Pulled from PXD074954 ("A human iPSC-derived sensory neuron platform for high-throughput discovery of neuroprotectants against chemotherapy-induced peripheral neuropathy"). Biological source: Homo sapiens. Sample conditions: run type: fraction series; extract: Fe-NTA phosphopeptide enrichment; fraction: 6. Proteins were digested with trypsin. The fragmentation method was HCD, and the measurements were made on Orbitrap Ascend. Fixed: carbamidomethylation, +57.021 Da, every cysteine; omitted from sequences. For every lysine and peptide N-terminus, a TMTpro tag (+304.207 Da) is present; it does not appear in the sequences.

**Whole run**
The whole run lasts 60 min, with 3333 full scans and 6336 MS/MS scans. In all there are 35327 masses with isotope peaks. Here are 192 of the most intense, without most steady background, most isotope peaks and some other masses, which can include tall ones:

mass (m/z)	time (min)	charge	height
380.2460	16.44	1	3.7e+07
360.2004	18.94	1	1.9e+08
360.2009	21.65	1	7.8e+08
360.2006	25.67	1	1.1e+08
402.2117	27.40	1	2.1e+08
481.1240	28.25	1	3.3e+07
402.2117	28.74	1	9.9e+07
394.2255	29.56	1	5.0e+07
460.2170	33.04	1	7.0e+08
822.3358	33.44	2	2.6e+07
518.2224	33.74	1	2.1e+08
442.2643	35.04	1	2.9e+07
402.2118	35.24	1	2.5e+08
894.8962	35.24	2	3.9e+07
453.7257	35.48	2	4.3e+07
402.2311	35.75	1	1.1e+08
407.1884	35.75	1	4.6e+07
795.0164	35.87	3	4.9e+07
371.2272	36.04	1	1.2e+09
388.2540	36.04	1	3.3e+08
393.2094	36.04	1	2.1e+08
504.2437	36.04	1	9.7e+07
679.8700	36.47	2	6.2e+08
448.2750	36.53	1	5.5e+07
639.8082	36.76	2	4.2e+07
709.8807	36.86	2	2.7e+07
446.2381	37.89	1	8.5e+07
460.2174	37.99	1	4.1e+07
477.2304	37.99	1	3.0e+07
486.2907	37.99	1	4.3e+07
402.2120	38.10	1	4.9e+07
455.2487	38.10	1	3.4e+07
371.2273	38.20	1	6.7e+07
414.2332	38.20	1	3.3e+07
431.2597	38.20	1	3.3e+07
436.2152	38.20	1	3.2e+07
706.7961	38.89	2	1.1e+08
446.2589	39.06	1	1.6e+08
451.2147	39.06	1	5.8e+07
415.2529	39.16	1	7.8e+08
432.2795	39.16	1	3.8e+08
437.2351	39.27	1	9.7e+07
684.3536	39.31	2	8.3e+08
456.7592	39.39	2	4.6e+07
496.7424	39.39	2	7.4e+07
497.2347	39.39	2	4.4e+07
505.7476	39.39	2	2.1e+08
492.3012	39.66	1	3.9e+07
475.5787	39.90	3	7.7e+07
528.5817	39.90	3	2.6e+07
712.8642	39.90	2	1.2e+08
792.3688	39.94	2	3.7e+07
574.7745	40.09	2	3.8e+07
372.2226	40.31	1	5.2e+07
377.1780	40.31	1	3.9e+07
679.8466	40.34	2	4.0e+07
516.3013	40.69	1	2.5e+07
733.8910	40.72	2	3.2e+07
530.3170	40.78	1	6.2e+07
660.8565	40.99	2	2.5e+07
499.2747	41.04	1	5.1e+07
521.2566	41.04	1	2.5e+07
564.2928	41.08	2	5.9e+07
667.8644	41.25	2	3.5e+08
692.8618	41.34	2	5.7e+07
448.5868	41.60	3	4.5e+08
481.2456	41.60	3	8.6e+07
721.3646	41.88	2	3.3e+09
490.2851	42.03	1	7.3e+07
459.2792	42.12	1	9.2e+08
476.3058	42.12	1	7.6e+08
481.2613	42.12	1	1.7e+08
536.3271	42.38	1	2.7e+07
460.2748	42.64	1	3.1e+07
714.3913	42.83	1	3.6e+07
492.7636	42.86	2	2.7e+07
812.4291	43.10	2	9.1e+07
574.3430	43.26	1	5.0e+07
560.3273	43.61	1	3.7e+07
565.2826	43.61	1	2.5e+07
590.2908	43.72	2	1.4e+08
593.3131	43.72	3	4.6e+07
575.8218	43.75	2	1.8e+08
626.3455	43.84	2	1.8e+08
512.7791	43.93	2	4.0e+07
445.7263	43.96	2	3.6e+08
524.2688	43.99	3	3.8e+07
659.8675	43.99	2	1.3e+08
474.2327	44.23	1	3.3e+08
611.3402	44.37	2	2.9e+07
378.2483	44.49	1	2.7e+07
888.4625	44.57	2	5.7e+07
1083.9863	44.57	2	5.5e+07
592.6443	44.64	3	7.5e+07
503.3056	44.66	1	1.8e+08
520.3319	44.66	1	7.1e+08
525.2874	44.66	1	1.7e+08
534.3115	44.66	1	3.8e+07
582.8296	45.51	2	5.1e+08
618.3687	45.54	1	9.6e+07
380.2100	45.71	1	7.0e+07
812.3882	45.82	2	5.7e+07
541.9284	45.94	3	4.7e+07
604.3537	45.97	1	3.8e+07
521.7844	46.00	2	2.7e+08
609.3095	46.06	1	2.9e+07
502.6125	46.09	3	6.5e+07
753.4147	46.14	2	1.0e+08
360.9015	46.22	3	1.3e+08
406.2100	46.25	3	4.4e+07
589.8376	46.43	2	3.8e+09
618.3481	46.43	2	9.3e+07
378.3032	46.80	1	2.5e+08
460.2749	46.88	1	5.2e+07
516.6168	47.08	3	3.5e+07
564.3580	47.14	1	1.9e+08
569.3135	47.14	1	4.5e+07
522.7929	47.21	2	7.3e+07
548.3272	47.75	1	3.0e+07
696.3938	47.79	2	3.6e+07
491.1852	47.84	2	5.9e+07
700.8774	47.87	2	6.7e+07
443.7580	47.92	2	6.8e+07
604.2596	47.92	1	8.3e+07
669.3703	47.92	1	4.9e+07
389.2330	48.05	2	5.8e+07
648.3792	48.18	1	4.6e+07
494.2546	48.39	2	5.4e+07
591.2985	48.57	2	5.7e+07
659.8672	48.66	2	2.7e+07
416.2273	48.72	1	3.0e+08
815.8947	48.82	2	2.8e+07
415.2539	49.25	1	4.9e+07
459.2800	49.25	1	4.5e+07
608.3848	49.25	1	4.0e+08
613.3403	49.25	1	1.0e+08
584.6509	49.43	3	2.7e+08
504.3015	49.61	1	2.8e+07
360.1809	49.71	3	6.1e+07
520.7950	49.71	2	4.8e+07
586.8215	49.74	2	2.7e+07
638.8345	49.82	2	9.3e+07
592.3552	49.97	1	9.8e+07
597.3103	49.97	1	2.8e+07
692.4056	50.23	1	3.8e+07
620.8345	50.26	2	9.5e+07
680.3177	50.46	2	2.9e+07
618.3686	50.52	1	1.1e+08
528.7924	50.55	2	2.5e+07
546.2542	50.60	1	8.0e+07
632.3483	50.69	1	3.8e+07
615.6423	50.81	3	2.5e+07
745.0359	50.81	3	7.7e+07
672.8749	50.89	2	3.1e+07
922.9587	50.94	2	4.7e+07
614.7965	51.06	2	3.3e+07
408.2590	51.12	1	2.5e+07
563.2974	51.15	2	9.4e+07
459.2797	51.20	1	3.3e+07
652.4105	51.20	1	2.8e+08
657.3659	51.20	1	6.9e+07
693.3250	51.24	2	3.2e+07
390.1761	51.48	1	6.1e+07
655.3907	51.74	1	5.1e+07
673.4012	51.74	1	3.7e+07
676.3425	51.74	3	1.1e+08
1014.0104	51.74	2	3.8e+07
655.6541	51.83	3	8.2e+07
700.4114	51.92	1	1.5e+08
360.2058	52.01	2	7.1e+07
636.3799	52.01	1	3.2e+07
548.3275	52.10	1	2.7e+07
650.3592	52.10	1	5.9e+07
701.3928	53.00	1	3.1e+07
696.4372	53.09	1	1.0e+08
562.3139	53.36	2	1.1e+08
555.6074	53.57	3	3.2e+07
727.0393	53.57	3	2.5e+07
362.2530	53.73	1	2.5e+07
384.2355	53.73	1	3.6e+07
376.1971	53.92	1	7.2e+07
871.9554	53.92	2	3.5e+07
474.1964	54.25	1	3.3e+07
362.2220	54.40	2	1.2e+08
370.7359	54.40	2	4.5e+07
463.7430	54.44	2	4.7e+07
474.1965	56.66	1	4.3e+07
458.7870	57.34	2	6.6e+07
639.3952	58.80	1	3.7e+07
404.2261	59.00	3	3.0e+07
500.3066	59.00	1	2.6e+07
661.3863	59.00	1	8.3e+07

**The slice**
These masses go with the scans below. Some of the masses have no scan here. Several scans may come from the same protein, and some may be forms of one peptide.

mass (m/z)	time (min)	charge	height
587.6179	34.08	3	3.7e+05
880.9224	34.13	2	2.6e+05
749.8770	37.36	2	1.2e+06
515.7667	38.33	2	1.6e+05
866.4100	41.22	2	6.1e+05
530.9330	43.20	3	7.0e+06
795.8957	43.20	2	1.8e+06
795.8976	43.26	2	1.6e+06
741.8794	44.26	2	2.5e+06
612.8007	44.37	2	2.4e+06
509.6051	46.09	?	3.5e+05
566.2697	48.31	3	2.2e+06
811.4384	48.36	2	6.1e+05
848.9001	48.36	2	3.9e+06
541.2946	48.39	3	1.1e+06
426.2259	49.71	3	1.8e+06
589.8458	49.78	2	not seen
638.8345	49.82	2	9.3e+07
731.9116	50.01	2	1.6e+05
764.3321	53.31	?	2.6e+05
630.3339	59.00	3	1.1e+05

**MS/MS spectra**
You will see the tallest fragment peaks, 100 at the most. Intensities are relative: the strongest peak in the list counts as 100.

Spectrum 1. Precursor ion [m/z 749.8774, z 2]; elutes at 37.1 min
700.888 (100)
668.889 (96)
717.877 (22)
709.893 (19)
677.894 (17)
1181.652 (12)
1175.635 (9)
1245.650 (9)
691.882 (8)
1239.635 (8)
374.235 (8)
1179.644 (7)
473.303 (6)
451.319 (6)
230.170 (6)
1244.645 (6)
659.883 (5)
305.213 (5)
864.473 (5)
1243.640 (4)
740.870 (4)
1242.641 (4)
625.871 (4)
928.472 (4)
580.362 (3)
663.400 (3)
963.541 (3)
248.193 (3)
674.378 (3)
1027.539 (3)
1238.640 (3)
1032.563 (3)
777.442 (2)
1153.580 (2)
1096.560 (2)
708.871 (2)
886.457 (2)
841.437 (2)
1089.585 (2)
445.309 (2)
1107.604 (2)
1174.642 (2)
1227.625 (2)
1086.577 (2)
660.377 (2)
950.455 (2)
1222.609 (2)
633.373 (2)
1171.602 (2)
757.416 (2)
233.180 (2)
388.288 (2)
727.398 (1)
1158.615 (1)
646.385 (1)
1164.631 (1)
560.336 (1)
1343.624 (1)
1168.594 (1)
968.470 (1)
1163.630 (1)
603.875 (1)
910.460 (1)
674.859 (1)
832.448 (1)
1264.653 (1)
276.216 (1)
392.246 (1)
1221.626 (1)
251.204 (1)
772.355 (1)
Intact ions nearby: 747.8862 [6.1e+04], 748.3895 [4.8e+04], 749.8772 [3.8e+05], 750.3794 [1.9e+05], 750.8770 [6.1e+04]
Candidate: S[Phospho]VSNM[Oxidation]EK - 98%
From: Membrane-associated guanylate kinase, WW and PDZ domain-containing protein 2 (MAGI2, Q86UL8)
Fragment ions:
305.213	whole tag
451.319	y1
473.303	b2-98
560.336	b3-98
580.362	y2
663.400	y3-64
674.378	b4-98
700.888	p-98^2
717.877	p-64^2
727.398	y3
740.870	p-18^2
772.355	b4
777.442	y4-64
841.437	y4
864.473	y5-64
910.460	y5-18
928.472	y5
950.455	b6-98
963.541	y6-64
1027.539	y6

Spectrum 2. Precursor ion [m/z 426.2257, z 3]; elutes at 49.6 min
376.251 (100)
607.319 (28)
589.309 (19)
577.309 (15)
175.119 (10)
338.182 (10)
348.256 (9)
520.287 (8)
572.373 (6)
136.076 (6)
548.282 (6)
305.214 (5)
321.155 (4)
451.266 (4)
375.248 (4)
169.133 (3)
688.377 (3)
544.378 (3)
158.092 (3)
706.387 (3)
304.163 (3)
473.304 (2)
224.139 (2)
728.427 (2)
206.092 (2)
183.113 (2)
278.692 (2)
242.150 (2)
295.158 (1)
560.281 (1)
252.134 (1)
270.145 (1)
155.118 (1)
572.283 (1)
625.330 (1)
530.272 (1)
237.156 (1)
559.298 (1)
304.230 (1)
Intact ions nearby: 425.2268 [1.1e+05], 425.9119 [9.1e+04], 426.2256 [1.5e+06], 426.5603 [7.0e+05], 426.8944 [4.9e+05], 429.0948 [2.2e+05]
Candidate: APVSS[Phospho]LYR - 85%; alternatively APVS[Phospho]SLYR - 15%
The peaks do not settle the modification site.
From: Protocadherin gamma-C3 (PCDHGC3, Q9UN70)
Fragment ions (best match):
136.076	imm. Y
158.092	y1-17
175.119	y1
304.163	y5-98^2
305.214	whole tag
321.155	y2-17
338.182	y2
348.256	a1
376.251	b1
451.266	y3
473.304	b2
520.287	y4-98
544.378	a3
572.373	b3
607.319	y5-98
706.387	y6-98
728.427	b5-98

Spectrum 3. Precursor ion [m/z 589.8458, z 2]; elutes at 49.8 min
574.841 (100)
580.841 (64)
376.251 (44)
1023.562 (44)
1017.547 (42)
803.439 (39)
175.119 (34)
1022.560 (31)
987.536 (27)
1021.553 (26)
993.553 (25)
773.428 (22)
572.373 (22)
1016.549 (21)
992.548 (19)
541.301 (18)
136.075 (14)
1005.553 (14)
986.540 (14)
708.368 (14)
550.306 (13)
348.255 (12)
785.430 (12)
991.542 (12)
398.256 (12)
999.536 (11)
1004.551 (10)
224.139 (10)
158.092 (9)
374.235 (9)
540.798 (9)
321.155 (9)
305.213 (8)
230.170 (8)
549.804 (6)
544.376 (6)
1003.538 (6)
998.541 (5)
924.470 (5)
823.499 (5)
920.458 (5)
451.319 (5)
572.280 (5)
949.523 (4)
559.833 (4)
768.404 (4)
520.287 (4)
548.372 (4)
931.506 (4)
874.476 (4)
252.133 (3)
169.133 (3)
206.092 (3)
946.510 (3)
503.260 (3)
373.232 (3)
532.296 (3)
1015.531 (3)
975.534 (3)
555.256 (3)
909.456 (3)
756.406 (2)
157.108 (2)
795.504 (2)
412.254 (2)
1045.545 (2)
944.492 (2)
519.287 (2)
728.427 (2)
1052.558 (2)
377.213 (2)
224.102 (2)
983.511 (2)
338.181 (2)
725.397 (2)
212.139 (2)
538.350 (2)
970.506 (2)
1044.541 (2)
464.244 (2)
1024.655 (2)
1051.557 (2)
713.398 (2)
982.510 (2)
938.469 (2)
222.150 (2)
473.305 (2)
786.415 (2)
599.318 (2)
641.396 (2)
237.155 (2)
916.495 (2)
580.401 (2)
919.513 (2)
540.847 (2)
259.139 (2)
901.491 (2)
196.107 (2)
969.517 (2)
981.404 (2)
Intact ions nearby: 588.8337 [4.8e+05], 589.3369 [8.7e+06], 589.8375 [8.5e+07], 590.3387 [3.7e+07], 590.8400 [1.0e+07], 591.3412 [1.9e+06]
Against scan 2, the neutral mass is about 97.98 Da lighter. Shared peaks include that scan's b1, b2, b3, y1 and y2.
Candidate: APVSS[Dehydrated]LYR - 85%
From: Protocadherin gamma-C3 (PCDHGC3, Q9UN70)
Fragment ions:
136.075	imm. Y
157.108	y1-18
158.092	y1-17
175.119	y1
252.133	y4-17^2
305.213	whole tag
321.155	y2-17
338.181	y2
348.255	a1
376.251	b1
473.305	b2
503.260	y4-17
520.287	y4
544.376	a3
572.373	b3
580.841	p-18^2
641.396	b4-18
728.427	b5
785.430	y7-18
786.415	y7-17
803.439	y7
823.499	b6-18

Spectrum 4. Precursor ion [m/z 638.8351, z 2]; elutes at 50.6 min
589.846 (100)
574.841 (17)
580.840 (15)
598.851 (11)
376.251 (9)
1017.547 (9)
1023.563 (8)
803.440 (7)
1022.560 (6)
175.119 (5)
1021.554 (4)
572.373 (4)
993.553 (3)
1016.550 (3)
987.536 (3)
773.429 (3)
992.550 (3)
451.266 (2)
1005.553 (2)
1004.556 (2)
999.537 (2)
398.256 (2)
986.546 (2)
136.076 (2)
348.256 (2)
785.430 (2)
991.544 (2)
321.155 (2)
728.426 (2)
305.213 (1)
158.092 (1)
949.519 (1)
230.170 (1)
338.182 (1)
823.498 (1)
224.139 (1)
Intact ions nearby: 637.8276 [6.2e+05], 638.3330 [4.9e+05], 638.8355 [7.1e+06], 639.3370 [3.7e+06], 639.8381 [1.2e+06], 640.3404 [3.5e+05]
Same neutral mass as scan 2, at another charge. Shared peaks include that scan's b1, b3, y1, y2 and y3.
Candidate: APVSS[Phospho]LYR - 50%; alternatively APVS[Phospho]SLYR - 45%
The peaks do not settle the modification site.
From: Protocadherin gamma-C3 (PCDHGC3, Q9UN70)
Fragment ions (best match):
136.076	imm. Y
158.092	y1-17
175.119	y1
305.213	whole tag
321.155	y2-17
338.182	y2
348.256	a1
376.251	b1
451.266	y3
572.373	b3
589.846	p-98^2
728.426	b5-98
803.440	y7-98

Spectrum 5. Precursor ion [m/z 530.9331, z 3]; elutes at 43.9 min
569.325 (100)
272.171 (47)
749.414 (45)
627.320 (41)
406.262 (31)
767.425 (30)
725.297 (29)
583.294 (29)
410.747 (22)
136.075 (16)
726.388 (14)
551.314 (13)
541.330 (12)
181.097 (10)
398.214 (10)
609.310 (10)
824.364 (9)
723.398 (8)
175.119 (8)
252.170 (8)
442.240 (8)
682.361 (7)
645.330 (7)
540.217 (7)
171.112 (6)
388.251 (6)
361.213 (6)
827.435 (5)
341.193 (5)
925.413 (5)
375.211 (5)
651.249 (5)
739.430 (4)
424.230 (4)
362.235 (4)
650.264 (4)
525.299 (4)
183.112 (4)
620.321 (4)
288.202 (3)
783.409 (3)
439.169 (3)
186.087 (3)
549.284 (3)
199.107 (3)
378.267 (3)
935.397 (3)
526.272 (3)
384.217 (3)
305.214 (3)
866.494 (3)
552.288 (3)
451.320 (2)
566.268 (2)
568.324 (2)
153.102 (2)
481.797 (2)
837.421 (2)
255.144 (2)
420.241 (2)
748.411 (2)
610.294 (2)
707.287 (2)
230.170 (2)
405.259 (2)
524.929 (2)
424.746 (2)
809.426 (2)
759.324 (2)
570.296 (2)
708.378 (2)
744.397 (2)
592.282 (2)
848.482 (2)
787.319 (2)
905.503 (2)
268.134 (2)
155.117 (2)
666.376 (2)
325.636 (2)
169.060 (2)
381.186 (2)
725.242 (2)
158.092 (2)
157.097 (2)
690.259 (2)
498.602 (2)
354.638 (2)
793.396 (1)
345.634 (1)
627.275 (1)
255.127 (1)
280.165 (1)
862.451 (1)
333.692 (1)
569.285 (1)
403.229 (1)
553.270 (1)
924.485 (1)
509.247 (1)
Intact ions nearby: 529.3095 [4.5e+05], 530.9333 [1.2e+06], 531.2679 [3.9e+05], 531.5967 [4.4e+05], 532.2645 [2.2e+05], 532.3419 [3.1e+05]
Candidate: TYPTVGQTS[Phospho]PR - 99%
From: Neurofibromin (NF1, P21359)
Fragment ions:
136.075	imm. Y
157.097	int(VG)
158.092	y1-17
171.112	int(PT-28)
175.119	y1
181.097	int(PT-18)
186.087	int(GQ)
199.107	int(PT)
255.144	y2-17
272.171	y2
305.214	whole tag
325.636	y5-18^2
341.193	y3-98
354.638	y6-17^2
378.267	a1
406.262	b1
439.169	y3
442.240	y4-98
524.929	p-18^3
540.217	y4
541.330	a2
551.314	b2-18
569.325	b2
570.296	y5-98
627.320	y6-98
650.264	y5-18
651.249	y5-17
666.376	b3
707.287	y6-18
725.297	y6
726.388	y7-98
739.430	a4
749.414	b4-18
767.425	b4
824.364	y7
827.435	y8-98
848.482	b5-18
866.494	b5
905.503	b6-18
924.485	y9-98
925.413	y8

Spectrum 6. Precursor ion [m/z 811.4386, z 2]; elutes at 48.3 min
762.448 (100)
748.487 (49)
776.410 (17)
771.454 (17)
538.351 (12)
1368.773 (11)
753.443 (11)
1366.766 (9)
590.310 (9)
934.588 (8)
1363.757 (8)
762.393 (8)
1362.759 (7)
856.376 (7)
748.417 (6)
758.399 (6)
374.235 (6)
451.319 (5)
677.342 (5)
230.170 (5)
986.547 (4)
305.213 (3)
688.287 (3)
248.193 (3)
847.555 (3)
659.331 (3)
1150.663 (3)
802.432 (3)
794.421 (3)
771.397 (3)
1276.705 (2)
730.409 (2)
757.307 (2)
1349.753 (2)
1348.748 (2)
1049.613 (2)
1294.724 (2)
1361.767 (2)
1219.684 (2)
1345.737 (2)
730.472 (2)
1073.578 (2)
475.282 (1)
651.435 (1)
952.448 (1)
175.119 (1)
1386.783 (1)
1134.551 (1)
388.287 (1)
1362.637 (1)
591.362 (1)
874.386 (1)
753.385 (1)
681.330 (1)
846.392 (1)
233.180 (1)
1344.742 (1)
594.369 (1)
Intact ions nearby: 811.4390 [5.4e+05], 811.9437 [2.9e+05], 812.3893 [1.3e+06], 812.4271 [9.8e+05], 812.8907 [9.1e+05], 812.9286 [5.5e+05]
Candidate: S[Phospho]TDSVPISK - 99%
From: Transforming acidic coiled-coil-containing protein 2 (TACC2, O95359)
Fragment ions:
305.213	whole tag
451.319	y1
475.282	b2-98
538.351	y2
590.310	b3-98
651.435	y3
677.342	b4-98
688.287	b3
730.472	y4-18
748.487	y4
757.307	b4-18
762.448	p-98^2
776.410	b5-98
802.432	p-18^2
846.392	a5
847.555	y5
856.376	b5-18
874.386	b5
934.588	y6
986.547	b7-98
1049.613	y7
1073.578	b8-98
1150.663	y8

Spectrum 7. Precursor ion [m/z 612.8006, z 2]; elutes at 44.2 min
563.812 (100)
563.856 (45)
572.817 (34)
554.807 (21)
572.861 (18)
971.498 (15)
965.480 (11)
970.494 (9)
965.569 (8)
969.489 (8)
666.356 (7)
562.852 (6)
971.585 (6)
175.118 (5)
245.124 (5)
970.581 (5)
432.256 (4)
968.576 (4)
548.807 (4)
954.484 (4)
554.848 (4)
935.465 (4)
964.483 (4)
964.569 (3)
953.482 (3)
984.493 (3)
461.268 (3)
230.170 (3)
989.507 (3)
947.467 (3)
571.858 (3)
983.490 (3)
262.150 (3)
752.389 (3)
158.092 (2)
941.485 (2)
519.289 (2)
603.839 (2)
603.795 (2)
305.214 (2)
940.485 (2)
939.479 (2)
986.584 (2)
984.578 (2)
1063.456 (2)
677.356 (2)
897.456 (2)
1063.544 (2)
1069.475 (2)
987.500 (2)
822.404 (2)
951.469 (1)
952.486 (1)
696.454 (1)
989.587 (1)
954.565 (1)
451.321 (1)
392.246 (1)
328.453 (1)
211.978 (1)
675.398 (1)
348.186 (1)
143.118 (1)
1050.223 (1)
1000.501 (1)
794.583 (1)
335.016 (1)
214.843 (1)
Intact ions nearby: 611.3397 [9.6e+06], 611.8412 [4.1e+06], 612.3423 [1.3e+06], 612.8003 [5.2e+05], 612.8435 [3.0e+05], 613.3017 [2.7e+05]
Candidate: SS[Phospho]FSGISR - 95%; alternatively S[Phospho]SFSGISR - 5%
The peaks do not settle the modification site.
From: Protein FAM131B (FAM131B, Q86XD5)
Fragment ions (best match):
158.092	y1-17
175.118	y1
245.124	y2-17
262.150	y2
305.214	whole tag
392.246	b1
432.256	y4
461.268	b2-98
519.289	y5
563.812	p-98^2
603.795	p-18^2
666.356	y6
752.389	b5-98

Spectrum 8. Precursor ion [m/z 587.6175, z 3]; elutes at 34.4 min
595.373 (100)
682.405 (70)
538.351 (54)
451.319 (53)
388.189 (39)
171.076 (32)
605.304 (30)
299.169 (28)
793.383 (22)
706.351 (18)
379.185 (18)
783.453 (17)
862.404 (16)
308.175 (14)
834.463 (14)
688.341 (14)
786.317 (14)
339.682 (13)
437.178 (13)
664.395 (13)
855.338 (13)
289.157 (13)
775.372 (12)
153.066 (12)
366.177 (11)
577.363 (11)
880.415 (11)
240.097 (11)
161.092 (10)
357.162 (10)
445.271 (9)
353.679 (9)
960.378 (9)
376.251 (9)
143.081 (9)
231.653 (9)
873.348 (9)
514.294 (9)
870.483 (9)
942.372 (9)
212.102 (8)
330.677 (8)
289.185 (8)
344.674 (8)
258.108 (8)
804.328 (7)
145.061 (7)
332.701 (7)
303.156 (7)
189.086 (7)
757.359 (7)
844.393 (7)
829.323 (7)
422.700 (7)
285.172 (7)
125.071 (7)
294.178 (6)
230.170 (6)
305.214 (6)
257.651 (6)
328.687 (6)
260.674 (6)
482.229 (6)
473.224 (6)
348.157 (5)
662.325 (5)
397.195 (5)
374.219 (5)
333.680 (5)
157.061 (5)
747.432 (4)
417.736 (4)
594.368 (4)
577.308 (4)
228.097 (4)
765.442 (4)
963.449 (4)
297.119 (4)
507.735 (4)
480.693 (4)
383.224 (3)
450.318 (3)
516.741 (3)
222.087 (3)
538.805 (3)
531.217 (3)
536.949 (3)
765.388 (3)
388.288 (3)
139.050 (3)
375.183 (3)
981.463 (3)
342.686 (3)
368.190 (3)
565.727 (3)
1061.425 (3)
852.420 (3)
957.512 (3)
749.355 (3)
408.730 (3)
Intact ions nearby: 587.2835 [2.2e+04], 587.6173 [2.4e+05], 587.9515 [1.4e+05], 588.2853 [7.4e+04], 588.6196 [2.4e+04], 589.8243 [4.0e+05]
Candidate: AS[Phospho]CTSSTSGSK - 99%
From: Glycogen [starch] synthase, muscle (GYS1, P13807)
Fragment ions:
145.061	int(SG)
161.092	int(TS-28)
171.076	int(TS-18)
189.086	int(TS)
260.674	y2-18^2
289.185	y3-18^2
305.214	whole tag
332.701	y4-18^2
376.251	b1
383.224	y5-18^2
445.271	b2-98
451.319	y1
538.351	y2
577.363	y3-18
595.373	y3
605.304	b3-98
664.395	y4-18
682.405	y4
706.351	b4-98
765.442	y5-18
783.453	y5
786.317	b4-18
793.383	b5-98
804.328	b4
870.483	y6
873.348	b5-18
880.415	b6-98
957.512	y7
960.378	b6-18
981.463	b7-98
1061.425	b7-18

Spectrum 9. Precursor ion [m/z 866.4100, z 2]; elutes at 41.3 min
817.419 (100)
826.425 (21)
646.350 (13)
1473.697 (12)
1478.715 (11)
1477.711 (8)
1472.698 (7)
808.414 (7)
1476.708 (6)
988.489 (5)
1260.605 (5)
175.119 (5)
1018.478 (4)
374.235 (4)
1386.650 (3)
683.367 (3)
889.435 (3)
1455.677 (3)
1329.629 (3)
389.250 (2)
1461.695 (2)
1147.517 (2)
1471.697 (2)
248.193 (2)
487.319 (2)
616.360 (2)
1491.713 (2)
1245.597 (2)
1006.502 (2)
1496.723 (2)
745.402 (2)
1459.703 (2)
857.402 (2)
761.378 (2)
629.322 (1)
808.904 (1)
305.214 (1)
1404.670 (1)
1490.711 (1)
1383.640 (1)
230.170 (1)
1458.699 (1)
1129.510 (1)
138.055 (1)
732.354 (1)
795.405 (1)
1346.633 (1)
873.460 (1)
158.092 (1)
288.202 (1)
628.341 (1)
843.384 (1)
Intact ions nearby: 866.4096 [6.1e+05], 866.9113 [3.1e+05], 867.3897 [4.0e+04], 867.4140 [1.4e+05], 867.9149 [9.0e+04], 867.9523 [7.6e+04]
Candidate: S[Phospho]LEEQDQETLR - 99%
From: Nestin (NES, P48681)
Fragment ions:
158.092	y1-17
175.119	y1
288.202	y2
305.214	whole tag
389.250	y3
487.319	b2-98
616.360	b3-98
628.341	y5-18
629.322	y5-17
646.350	y5
745.402	b4-98
761.378	y6
817.419	p-98^2
843.384	b4
857.402	p-18^2
873.460	b5-98
889.435	y7
988.489	b6-98
1018.478	y8
1129.510	y9-18
1147.517	y9
1245.597	b8-98
1260.605	y10
1346.633	b9-98

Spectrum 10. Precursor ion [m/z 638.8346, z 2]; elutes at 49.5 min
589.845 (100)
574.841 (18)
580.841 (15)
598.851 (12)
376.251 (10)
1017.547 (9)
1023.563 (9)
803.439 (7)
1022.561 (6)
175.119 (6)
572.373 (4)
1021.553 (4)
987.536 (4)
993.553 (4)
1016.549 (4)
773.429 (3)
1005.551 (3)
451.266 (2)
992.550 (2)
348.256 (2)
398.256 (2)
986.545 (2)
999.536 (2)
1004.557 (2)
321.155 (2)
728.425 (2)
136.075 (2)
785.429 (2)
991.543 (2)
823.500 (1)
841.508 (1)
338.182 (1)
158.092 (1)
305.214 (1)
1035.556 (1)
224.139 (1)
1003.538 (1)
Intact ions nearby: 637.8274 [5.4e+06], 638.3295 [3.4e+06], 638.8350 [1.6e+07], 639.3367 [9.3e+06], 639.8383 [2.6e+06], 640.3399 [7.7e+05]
The same neutral mass as scan 2, at another charge and at about the same time. The peaks in common include scan 2's b1, b3, y1, y2 and y3.
Candidate: APVSS[Phospho]LYR - 55%; alternatively APVS[Phospho]SLYR - 40%
The peaks do not settle the modification site.
From: Protocadherin gamma-C3 (PCDHGC3, Q9UN70)
Fragment ions (best match):
136.075	imm. Y
158.092	y1-17
175.119	y1
305.214	whole tag
321.155	y2-17
338.182	y2
348.256	a1
376.251	b1
451.266	y3
572.373	b3
589.845	p-98^2
728.425	b5-98
803.439	y7-98
841.508	b6-98

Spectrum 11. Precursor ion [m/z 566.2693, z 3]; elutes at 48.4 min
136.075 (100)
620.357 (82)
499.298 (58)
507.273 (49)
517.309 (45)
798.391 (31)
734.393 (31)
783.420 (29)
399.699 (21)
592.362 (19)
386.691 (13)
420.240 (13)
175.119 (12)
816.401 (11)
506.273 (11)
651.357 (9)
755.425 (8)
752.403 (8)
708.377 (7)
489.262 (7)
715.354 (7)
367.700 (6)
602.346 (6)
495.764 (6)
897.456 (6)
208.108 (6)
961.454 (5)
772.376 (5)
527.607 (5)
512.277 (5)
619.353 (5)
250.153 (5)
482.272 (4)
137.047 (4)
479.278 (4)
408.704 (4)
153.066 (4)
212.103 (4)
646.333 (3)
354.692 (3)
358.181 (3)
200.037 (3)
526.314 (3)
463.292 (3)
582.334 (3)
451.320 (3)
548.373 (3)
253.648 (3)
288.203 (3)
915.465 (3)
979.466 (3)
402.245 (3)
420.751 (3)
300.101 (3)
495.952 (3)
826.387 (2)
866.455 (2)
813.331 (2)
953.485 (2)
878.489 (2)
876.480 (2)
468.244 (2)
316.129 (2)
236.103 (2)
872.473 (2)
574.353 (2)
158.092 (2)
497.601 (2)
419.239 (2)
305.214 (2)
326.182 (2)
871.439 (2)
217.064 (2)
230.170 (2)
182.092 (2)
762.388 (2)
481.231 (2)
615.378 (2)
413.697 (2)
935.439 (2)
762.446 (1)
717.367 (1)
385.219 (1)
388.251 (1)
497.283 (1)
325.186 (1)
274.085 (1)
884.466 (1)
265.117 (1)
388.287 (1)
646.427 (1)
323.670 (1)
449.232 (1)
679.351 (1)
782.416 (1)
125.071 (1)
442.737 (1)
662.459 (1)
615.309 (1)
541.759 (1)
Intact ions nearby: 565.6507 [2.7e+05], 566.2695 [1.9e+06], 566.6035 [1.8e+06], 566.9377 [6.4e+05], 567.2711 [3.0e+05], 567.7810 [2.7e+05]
Candidate: DSLYTS[Phospho]M[Oxidation]PNLR - 99%
From: Adhesion G protein-coupled receptor L2 (ADGRL2, O95490)
Fragment ions:
136.075	imm. Y
158.092	y1-17
175.119	y1
212.103	int(PN)
250.153	y4^2
265.117	int(YT)
288.203	y2
305.214	whole tag
323.670	y5^2
325.186	int(PNL)
358.181	y6-98^2
385.219	y3-17
402.245	y3
408.704	y7-98^2
420.240	b1
479.278	a2
482.272	y4-17
489.262	b2-18
499.298	y4
507.273	b2
582.334	y5-64
592.362	a3
602.346	b3-18
620.357	b3
646.333	y5
715.354	y6-98
755.425	a4
783.420	b4
813.331	y6
816.401	y7-98
866.455	b5-18
884.466	b5
953.485	b6-98
979.466	y8-98

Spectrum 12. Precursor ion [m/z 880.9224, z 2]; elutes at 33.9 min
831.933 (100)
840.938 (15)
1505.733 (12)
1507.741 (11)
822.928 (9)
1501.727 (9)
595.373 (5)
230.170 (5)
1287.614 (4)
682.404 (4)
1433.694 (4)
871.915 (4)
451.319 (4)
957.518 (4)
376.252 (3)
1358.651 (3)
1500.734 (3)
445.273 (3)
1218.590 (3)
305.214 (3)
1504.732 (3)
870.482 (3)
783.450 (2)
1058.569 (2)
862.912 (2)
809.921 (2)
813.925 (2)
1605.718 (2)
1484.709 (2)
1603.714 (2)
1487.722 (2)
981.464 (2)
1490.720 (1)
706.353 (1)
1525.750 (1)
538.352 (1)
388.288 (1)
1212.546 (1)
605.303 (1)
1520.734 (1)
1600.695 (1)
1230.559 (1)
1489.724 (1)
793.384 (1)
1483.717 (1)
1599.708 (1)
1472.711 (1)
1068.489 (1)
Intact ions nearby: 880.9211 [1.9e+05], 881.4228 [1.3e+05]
The same neutral mass as scan 8, in a different charge state. Shared peaks include that scan's b1, y1, y2, y3, y4, y5, y6 and y7.
Candidate: AS[Phospho]CTSSTSGSK - 99%
From: Glycogen [starch] synthase, muscle (GYS1, P13807)
Fragment ions:
305.214	whole tag
376.252	b1
445.273	b2-98
451.319	y1
538.352	y2
595.373	y3
605.303	b3-98
682.404	y4
706.353	b4-98
783.450	y5
793.384	b5-98
831.933	p-98^2
870.482	y6
871.915	p-18^2
957.518	y7
981.464	b7-98
1058.569	y8
1068.489	b8-98
1212.546	b10-98
1218.590	y9
1287.614	y10-98

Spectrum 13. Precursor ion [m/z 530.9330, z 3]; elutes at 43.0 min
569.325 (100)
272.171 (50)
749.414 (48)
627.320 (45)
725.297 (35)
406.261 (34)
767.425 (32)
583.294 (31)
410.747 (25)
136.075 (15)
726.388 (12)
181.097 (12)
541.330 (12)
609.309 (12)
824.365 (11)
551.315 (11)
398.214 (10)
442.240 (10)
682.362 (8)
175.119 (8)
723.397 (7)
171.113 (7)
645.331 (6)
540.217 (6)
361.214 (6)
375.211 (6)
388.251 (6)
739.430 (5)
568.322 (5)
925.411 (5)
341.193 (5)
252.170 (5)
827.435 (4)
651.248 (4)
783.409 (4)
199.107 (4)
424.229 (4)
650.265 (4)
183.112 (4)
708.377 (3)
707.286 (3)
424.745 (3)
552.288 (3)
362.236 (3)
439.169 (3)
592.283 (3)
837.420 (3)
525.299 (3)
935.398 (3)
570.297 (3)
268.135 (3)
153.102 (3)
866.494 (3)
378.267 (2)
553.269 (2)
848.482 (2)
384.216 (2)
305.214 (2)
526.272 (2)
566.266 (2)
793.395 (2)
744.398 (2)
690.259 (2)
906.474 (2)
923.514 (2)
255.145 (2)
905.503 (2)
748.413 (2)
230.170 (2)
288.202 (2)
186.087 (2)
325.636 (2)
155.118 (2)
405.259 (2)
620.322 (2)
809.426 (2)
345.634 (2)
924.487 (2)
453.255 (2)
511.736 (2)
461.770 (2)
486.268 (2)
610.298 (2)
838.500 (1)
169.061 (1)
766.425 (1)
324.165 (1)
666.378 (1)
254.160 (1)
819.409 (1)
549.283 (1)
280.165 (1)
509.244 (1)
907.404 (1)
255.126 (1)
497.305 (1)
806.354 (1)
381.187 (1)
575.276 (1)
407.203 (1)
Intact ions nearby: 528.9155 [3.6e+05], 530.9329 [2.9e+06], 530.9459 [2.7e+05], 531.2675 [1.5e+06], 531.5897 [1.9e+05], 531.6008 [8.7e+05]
Same precursor as scan 5. The peaks in common include that scan's b5, y1, y2, y3, y4, y6, y7 and y8.
Candidate: TYPTVGQTS[Phospho]PR - 99%
From: Neurofibromin (NF1, P21359)
Fragment ions:
136.075	imm. Y
171.113	int(PT-28)
175.119	y1
181.097	int(PT-18)
186.087	int(GQ)
199.107	int(PT)
254.160	y2-18
255.145	y2-17
272.171	y2
305.214	whole tag
325.636	y5-18^2
341.193	y3-98
378.267	a1
406.261	b1
439.169	y3
442.240	y4-98
511.736	y9^2
540.217	y4
541.330	a2
551.315	b2-18
569.325	b2
570.297	y5-98
627.320	y6-98
650.265	y5-18
651.248	y5-17
666.378	b3
707.286	y6-18
725.297	y6
726.388	y7-98
739.430	a4
749.414	b4-18
767.425	b4
806.354	y7-18
824.365	y7
827.435	y8-98
838.500	a5
848.482	b5-18
866.494	b5
905.503	b6-18
907.404	y8-18
923.514	b6
924.487	y9-98
925.411	y8

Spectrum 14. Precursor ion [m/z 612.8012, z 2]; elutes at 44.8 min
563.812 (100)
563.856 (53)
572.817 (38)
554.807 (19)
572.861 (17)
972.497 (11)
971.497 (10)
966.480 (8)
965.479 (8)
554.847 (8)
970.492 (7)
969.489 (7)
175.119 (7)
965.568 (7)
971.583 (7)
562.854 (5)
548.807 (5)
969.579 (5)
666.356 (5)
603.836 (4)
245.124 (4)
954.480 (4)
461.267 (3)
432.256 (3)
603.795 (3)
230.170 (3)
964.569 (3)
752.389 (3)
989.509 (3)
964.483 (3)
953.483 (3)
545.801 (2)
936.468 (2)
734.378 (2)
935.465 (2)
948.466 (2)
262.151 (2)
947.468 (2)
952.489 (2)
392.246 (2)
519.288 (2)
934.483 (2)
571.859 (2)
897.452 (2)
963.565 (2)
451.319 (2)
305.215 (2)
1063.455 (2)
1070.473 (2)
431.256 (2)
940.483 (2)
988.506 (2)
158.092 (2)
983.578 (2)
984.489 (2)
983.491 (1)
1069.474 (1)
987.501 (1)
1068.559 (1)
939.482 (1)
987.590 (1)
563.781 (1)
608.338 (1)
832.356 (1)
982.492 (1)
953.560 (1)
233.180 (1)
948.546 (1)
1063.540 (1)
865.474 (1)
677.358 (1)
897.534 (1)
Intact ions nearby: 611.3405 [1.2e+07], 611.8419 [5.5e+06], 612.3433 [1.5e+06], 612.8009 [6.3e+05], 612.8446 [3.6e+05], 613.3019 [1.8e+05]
The same precursor as scan 7. Recurring here: that scan's b1, y1, y2, y4, y5 and y6.
Candidate: SS[Phospho]FSGISR - 90%; alternatively S[Phospho]SFSGISR - 5%
The peaks do not settle the modification site.
From: Protein FAM131B (FAM131B, Q86XD5)
Fragment ions (best match):
158.092	y1-17
175.119	y1
245.124	y2-17
262.151	y2
305.215	whole tag
392.246	b1
432.256	y4
461.267	b2-98
519.288	y5
563.812	p-98^2
603.795	p-18^2
608.338	b3-98
666.356	y6
752.389	b5-98
832.356	b5-18
865.474	b6-98

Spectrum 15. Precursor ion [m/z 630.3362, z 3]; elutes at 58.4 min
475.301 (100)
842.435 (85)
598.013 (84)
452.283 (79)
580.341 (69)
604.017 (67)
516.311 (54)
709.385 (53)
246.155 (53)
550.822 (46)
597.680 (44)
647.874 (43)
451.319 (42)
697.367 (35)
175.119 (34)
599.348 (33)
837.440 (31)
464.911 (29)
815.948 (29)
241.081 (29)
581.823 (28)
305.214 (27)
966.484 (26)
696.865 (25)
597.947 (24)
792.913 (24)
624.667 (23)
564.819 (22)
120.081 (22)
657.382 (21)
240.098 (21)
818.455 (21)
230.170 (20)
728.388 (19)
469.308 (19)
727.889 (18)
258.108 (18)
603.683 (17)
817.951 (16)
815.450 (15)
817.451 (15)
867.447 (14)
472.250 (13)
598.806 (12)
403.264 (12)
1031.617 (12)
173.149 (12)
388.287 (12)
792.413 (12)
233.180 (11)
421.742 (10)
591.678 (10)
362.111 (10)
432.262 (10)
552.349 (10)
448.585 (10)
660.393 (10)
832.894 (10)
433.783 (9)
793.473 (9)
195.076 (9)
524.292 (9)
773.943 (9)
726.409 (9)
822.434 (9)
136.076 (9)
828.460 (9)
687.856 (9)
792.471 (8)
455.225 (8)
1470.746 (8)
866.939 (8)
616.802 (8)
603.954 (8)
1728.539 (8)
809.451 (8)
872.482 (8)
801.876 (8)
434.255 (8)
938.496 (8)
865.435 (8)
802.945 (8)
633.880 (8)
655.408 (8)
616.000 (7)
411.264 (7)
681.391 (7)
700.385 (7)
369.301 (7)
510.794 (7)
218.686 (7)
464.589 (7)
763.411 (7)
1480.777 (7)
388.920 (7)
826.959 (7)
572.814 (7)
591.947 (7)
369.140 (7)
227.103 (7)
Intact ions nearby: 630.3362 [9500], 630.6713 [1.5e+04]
Candidate: EKT[Phospho]PATTPEAR - 30%
From: THO complex subunit 2 (THOC2, Q8NI27), if the peptide is right
Fragment ions:
175.119	y1
246.155	y2
305.214	whole tag
433.783	b2^2
434.255	b1
455.225	y4-17
472.250	y4
475.301	b3-98^2
524.292	b3^2
572.814	b4^2
597.680	p-98^3
598.013	p-98^3+i
624.667	p-17^3
660.393	b7-98^2
700.385	b7-18^2
709.385	b7^2
728.388	y10^2
822.434	b9^2
842.435	y8

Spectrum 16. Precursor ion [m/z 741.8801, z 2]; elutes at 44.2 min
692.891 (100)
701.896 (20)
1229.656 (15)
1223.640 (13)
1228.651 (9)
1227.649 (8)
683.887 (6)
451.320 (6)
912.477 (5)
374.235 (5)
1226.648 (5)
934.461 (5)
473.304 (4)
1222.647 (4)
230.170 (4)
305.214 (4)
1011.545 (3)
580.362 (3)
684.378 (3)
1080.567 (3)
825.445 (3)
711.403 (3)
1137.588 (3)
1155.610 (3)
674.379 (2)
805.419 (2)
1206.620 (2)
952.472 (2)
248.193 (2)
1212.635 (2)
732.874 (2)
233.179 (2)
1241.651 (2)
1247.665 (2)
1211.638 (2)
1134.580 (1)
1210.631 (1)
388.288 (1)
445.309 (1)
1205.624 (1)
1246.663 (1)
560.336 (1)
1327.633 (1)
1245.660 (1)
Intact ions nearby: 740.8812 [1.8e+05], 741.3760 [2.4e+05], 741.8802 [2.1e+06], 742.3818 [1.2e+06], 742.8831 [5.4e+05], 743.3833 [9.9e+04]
Relative to scan 1, the neutral mass is about 15.99 Da lighter. Recurring here: that scan's y1 and y2. Moved by the same mass: that scan's y3 to 711.403, y4 to 825.445, y5 to 912.477, y6 to 1011.545.
Candidate: S[Phospho]VSNMEK - 99%
From: Membrane-associated guanylate kinase, WW and PDZ domain-containing protein 2 (MAGI2, Q86UL8)
Fragment ions:
305.214	whole tag
451.320	y1
473.304	b2-98
560.336	b3-98
580.362	y2
674.379	b4-98
692.891	p-98^2
711.403	y3
732.874	p-18^2
805.419	b5-98
825.445	y4
912.477	y5
934.461	b6-98
1011.545	y6

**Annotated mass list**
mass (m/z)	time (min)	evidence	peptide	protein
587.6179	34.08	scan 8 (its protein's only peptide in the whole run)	AS[Phospho]CTSSTSGSK	GYS1 (rests on one peptide)
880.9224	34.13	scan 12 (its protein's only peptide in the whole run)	AS[Phospho]CTSSTSGSK	GYS1 (rests on one peptide)
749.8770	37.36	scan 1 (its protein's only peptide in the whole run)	S[Phospho]VSNM[Oxidation]EK	MAGI2 (rests on one peptide)
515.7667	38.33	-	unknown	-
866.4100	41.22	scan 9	S[Phospho]LEEQDQETLR	NES
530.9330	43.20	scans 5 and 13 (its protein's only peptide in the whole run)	TYPTVGQTS[Phospho]PR	NF1 (rests on one peptide)
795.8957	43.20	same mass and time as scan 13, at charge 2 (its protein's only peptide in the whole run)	TYPTVGQTS[Phospho]PR	NF1 (rests on one peptide)
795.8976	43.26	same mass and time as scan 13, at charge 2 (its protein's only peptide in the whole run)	TYPTVGQTS[Phospho]PR	NF1 (rests on one peptide)
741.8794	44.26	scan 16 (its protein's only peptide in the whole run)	S[Phospho]VSNMEK	MAGI2 (rests on one peptide)
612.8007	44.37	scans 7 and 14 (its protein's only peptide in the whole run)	SS[Phospho]FSGISR (site uncertain)	FAM131B (rests on one peptide)
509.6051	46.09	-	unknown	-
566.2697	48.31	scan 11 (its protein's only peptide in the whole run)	DSLYTS[Phospho]M[Oxidation]PNLR	ADGRL2 (rests on one peptide)
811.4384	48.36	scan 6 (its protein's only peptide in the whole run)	S[Phospho]TDSVPISK	TACC2 (rests on one peptide)
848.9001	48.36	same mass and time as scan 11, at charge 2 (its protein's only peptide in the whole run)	DSLYTS[Phospho]M[Oxidation]PNLR	ADGRL2 (rests on one peptide)
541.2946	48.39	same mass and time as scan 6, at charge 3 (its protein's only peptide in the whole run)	S[Phospho]TDSVPISK	TACC2 (rests on one peptide)
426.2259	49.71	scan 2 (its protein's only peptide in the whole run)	APVSS[Phospho]LYR (site uncertain)	PCDHGC3 (rests on one peptide)
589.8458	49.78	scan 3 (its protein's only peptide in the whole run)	APVSS[Dehydrated]LYR	PCDHGC3 (rests on one peptide)
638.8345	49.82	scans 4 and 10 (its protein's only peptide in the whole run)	APVSS[Phospho]LYR (site uncertain)	PCDHGC3 (rests on one peptide)
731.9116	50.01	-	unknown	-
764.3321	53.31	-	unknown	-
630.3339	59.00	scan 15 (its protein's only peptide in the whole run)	EKT[Phospho]PATTPEAR (only a guess)	THOC2, if the peptide is right (rests on one peptide)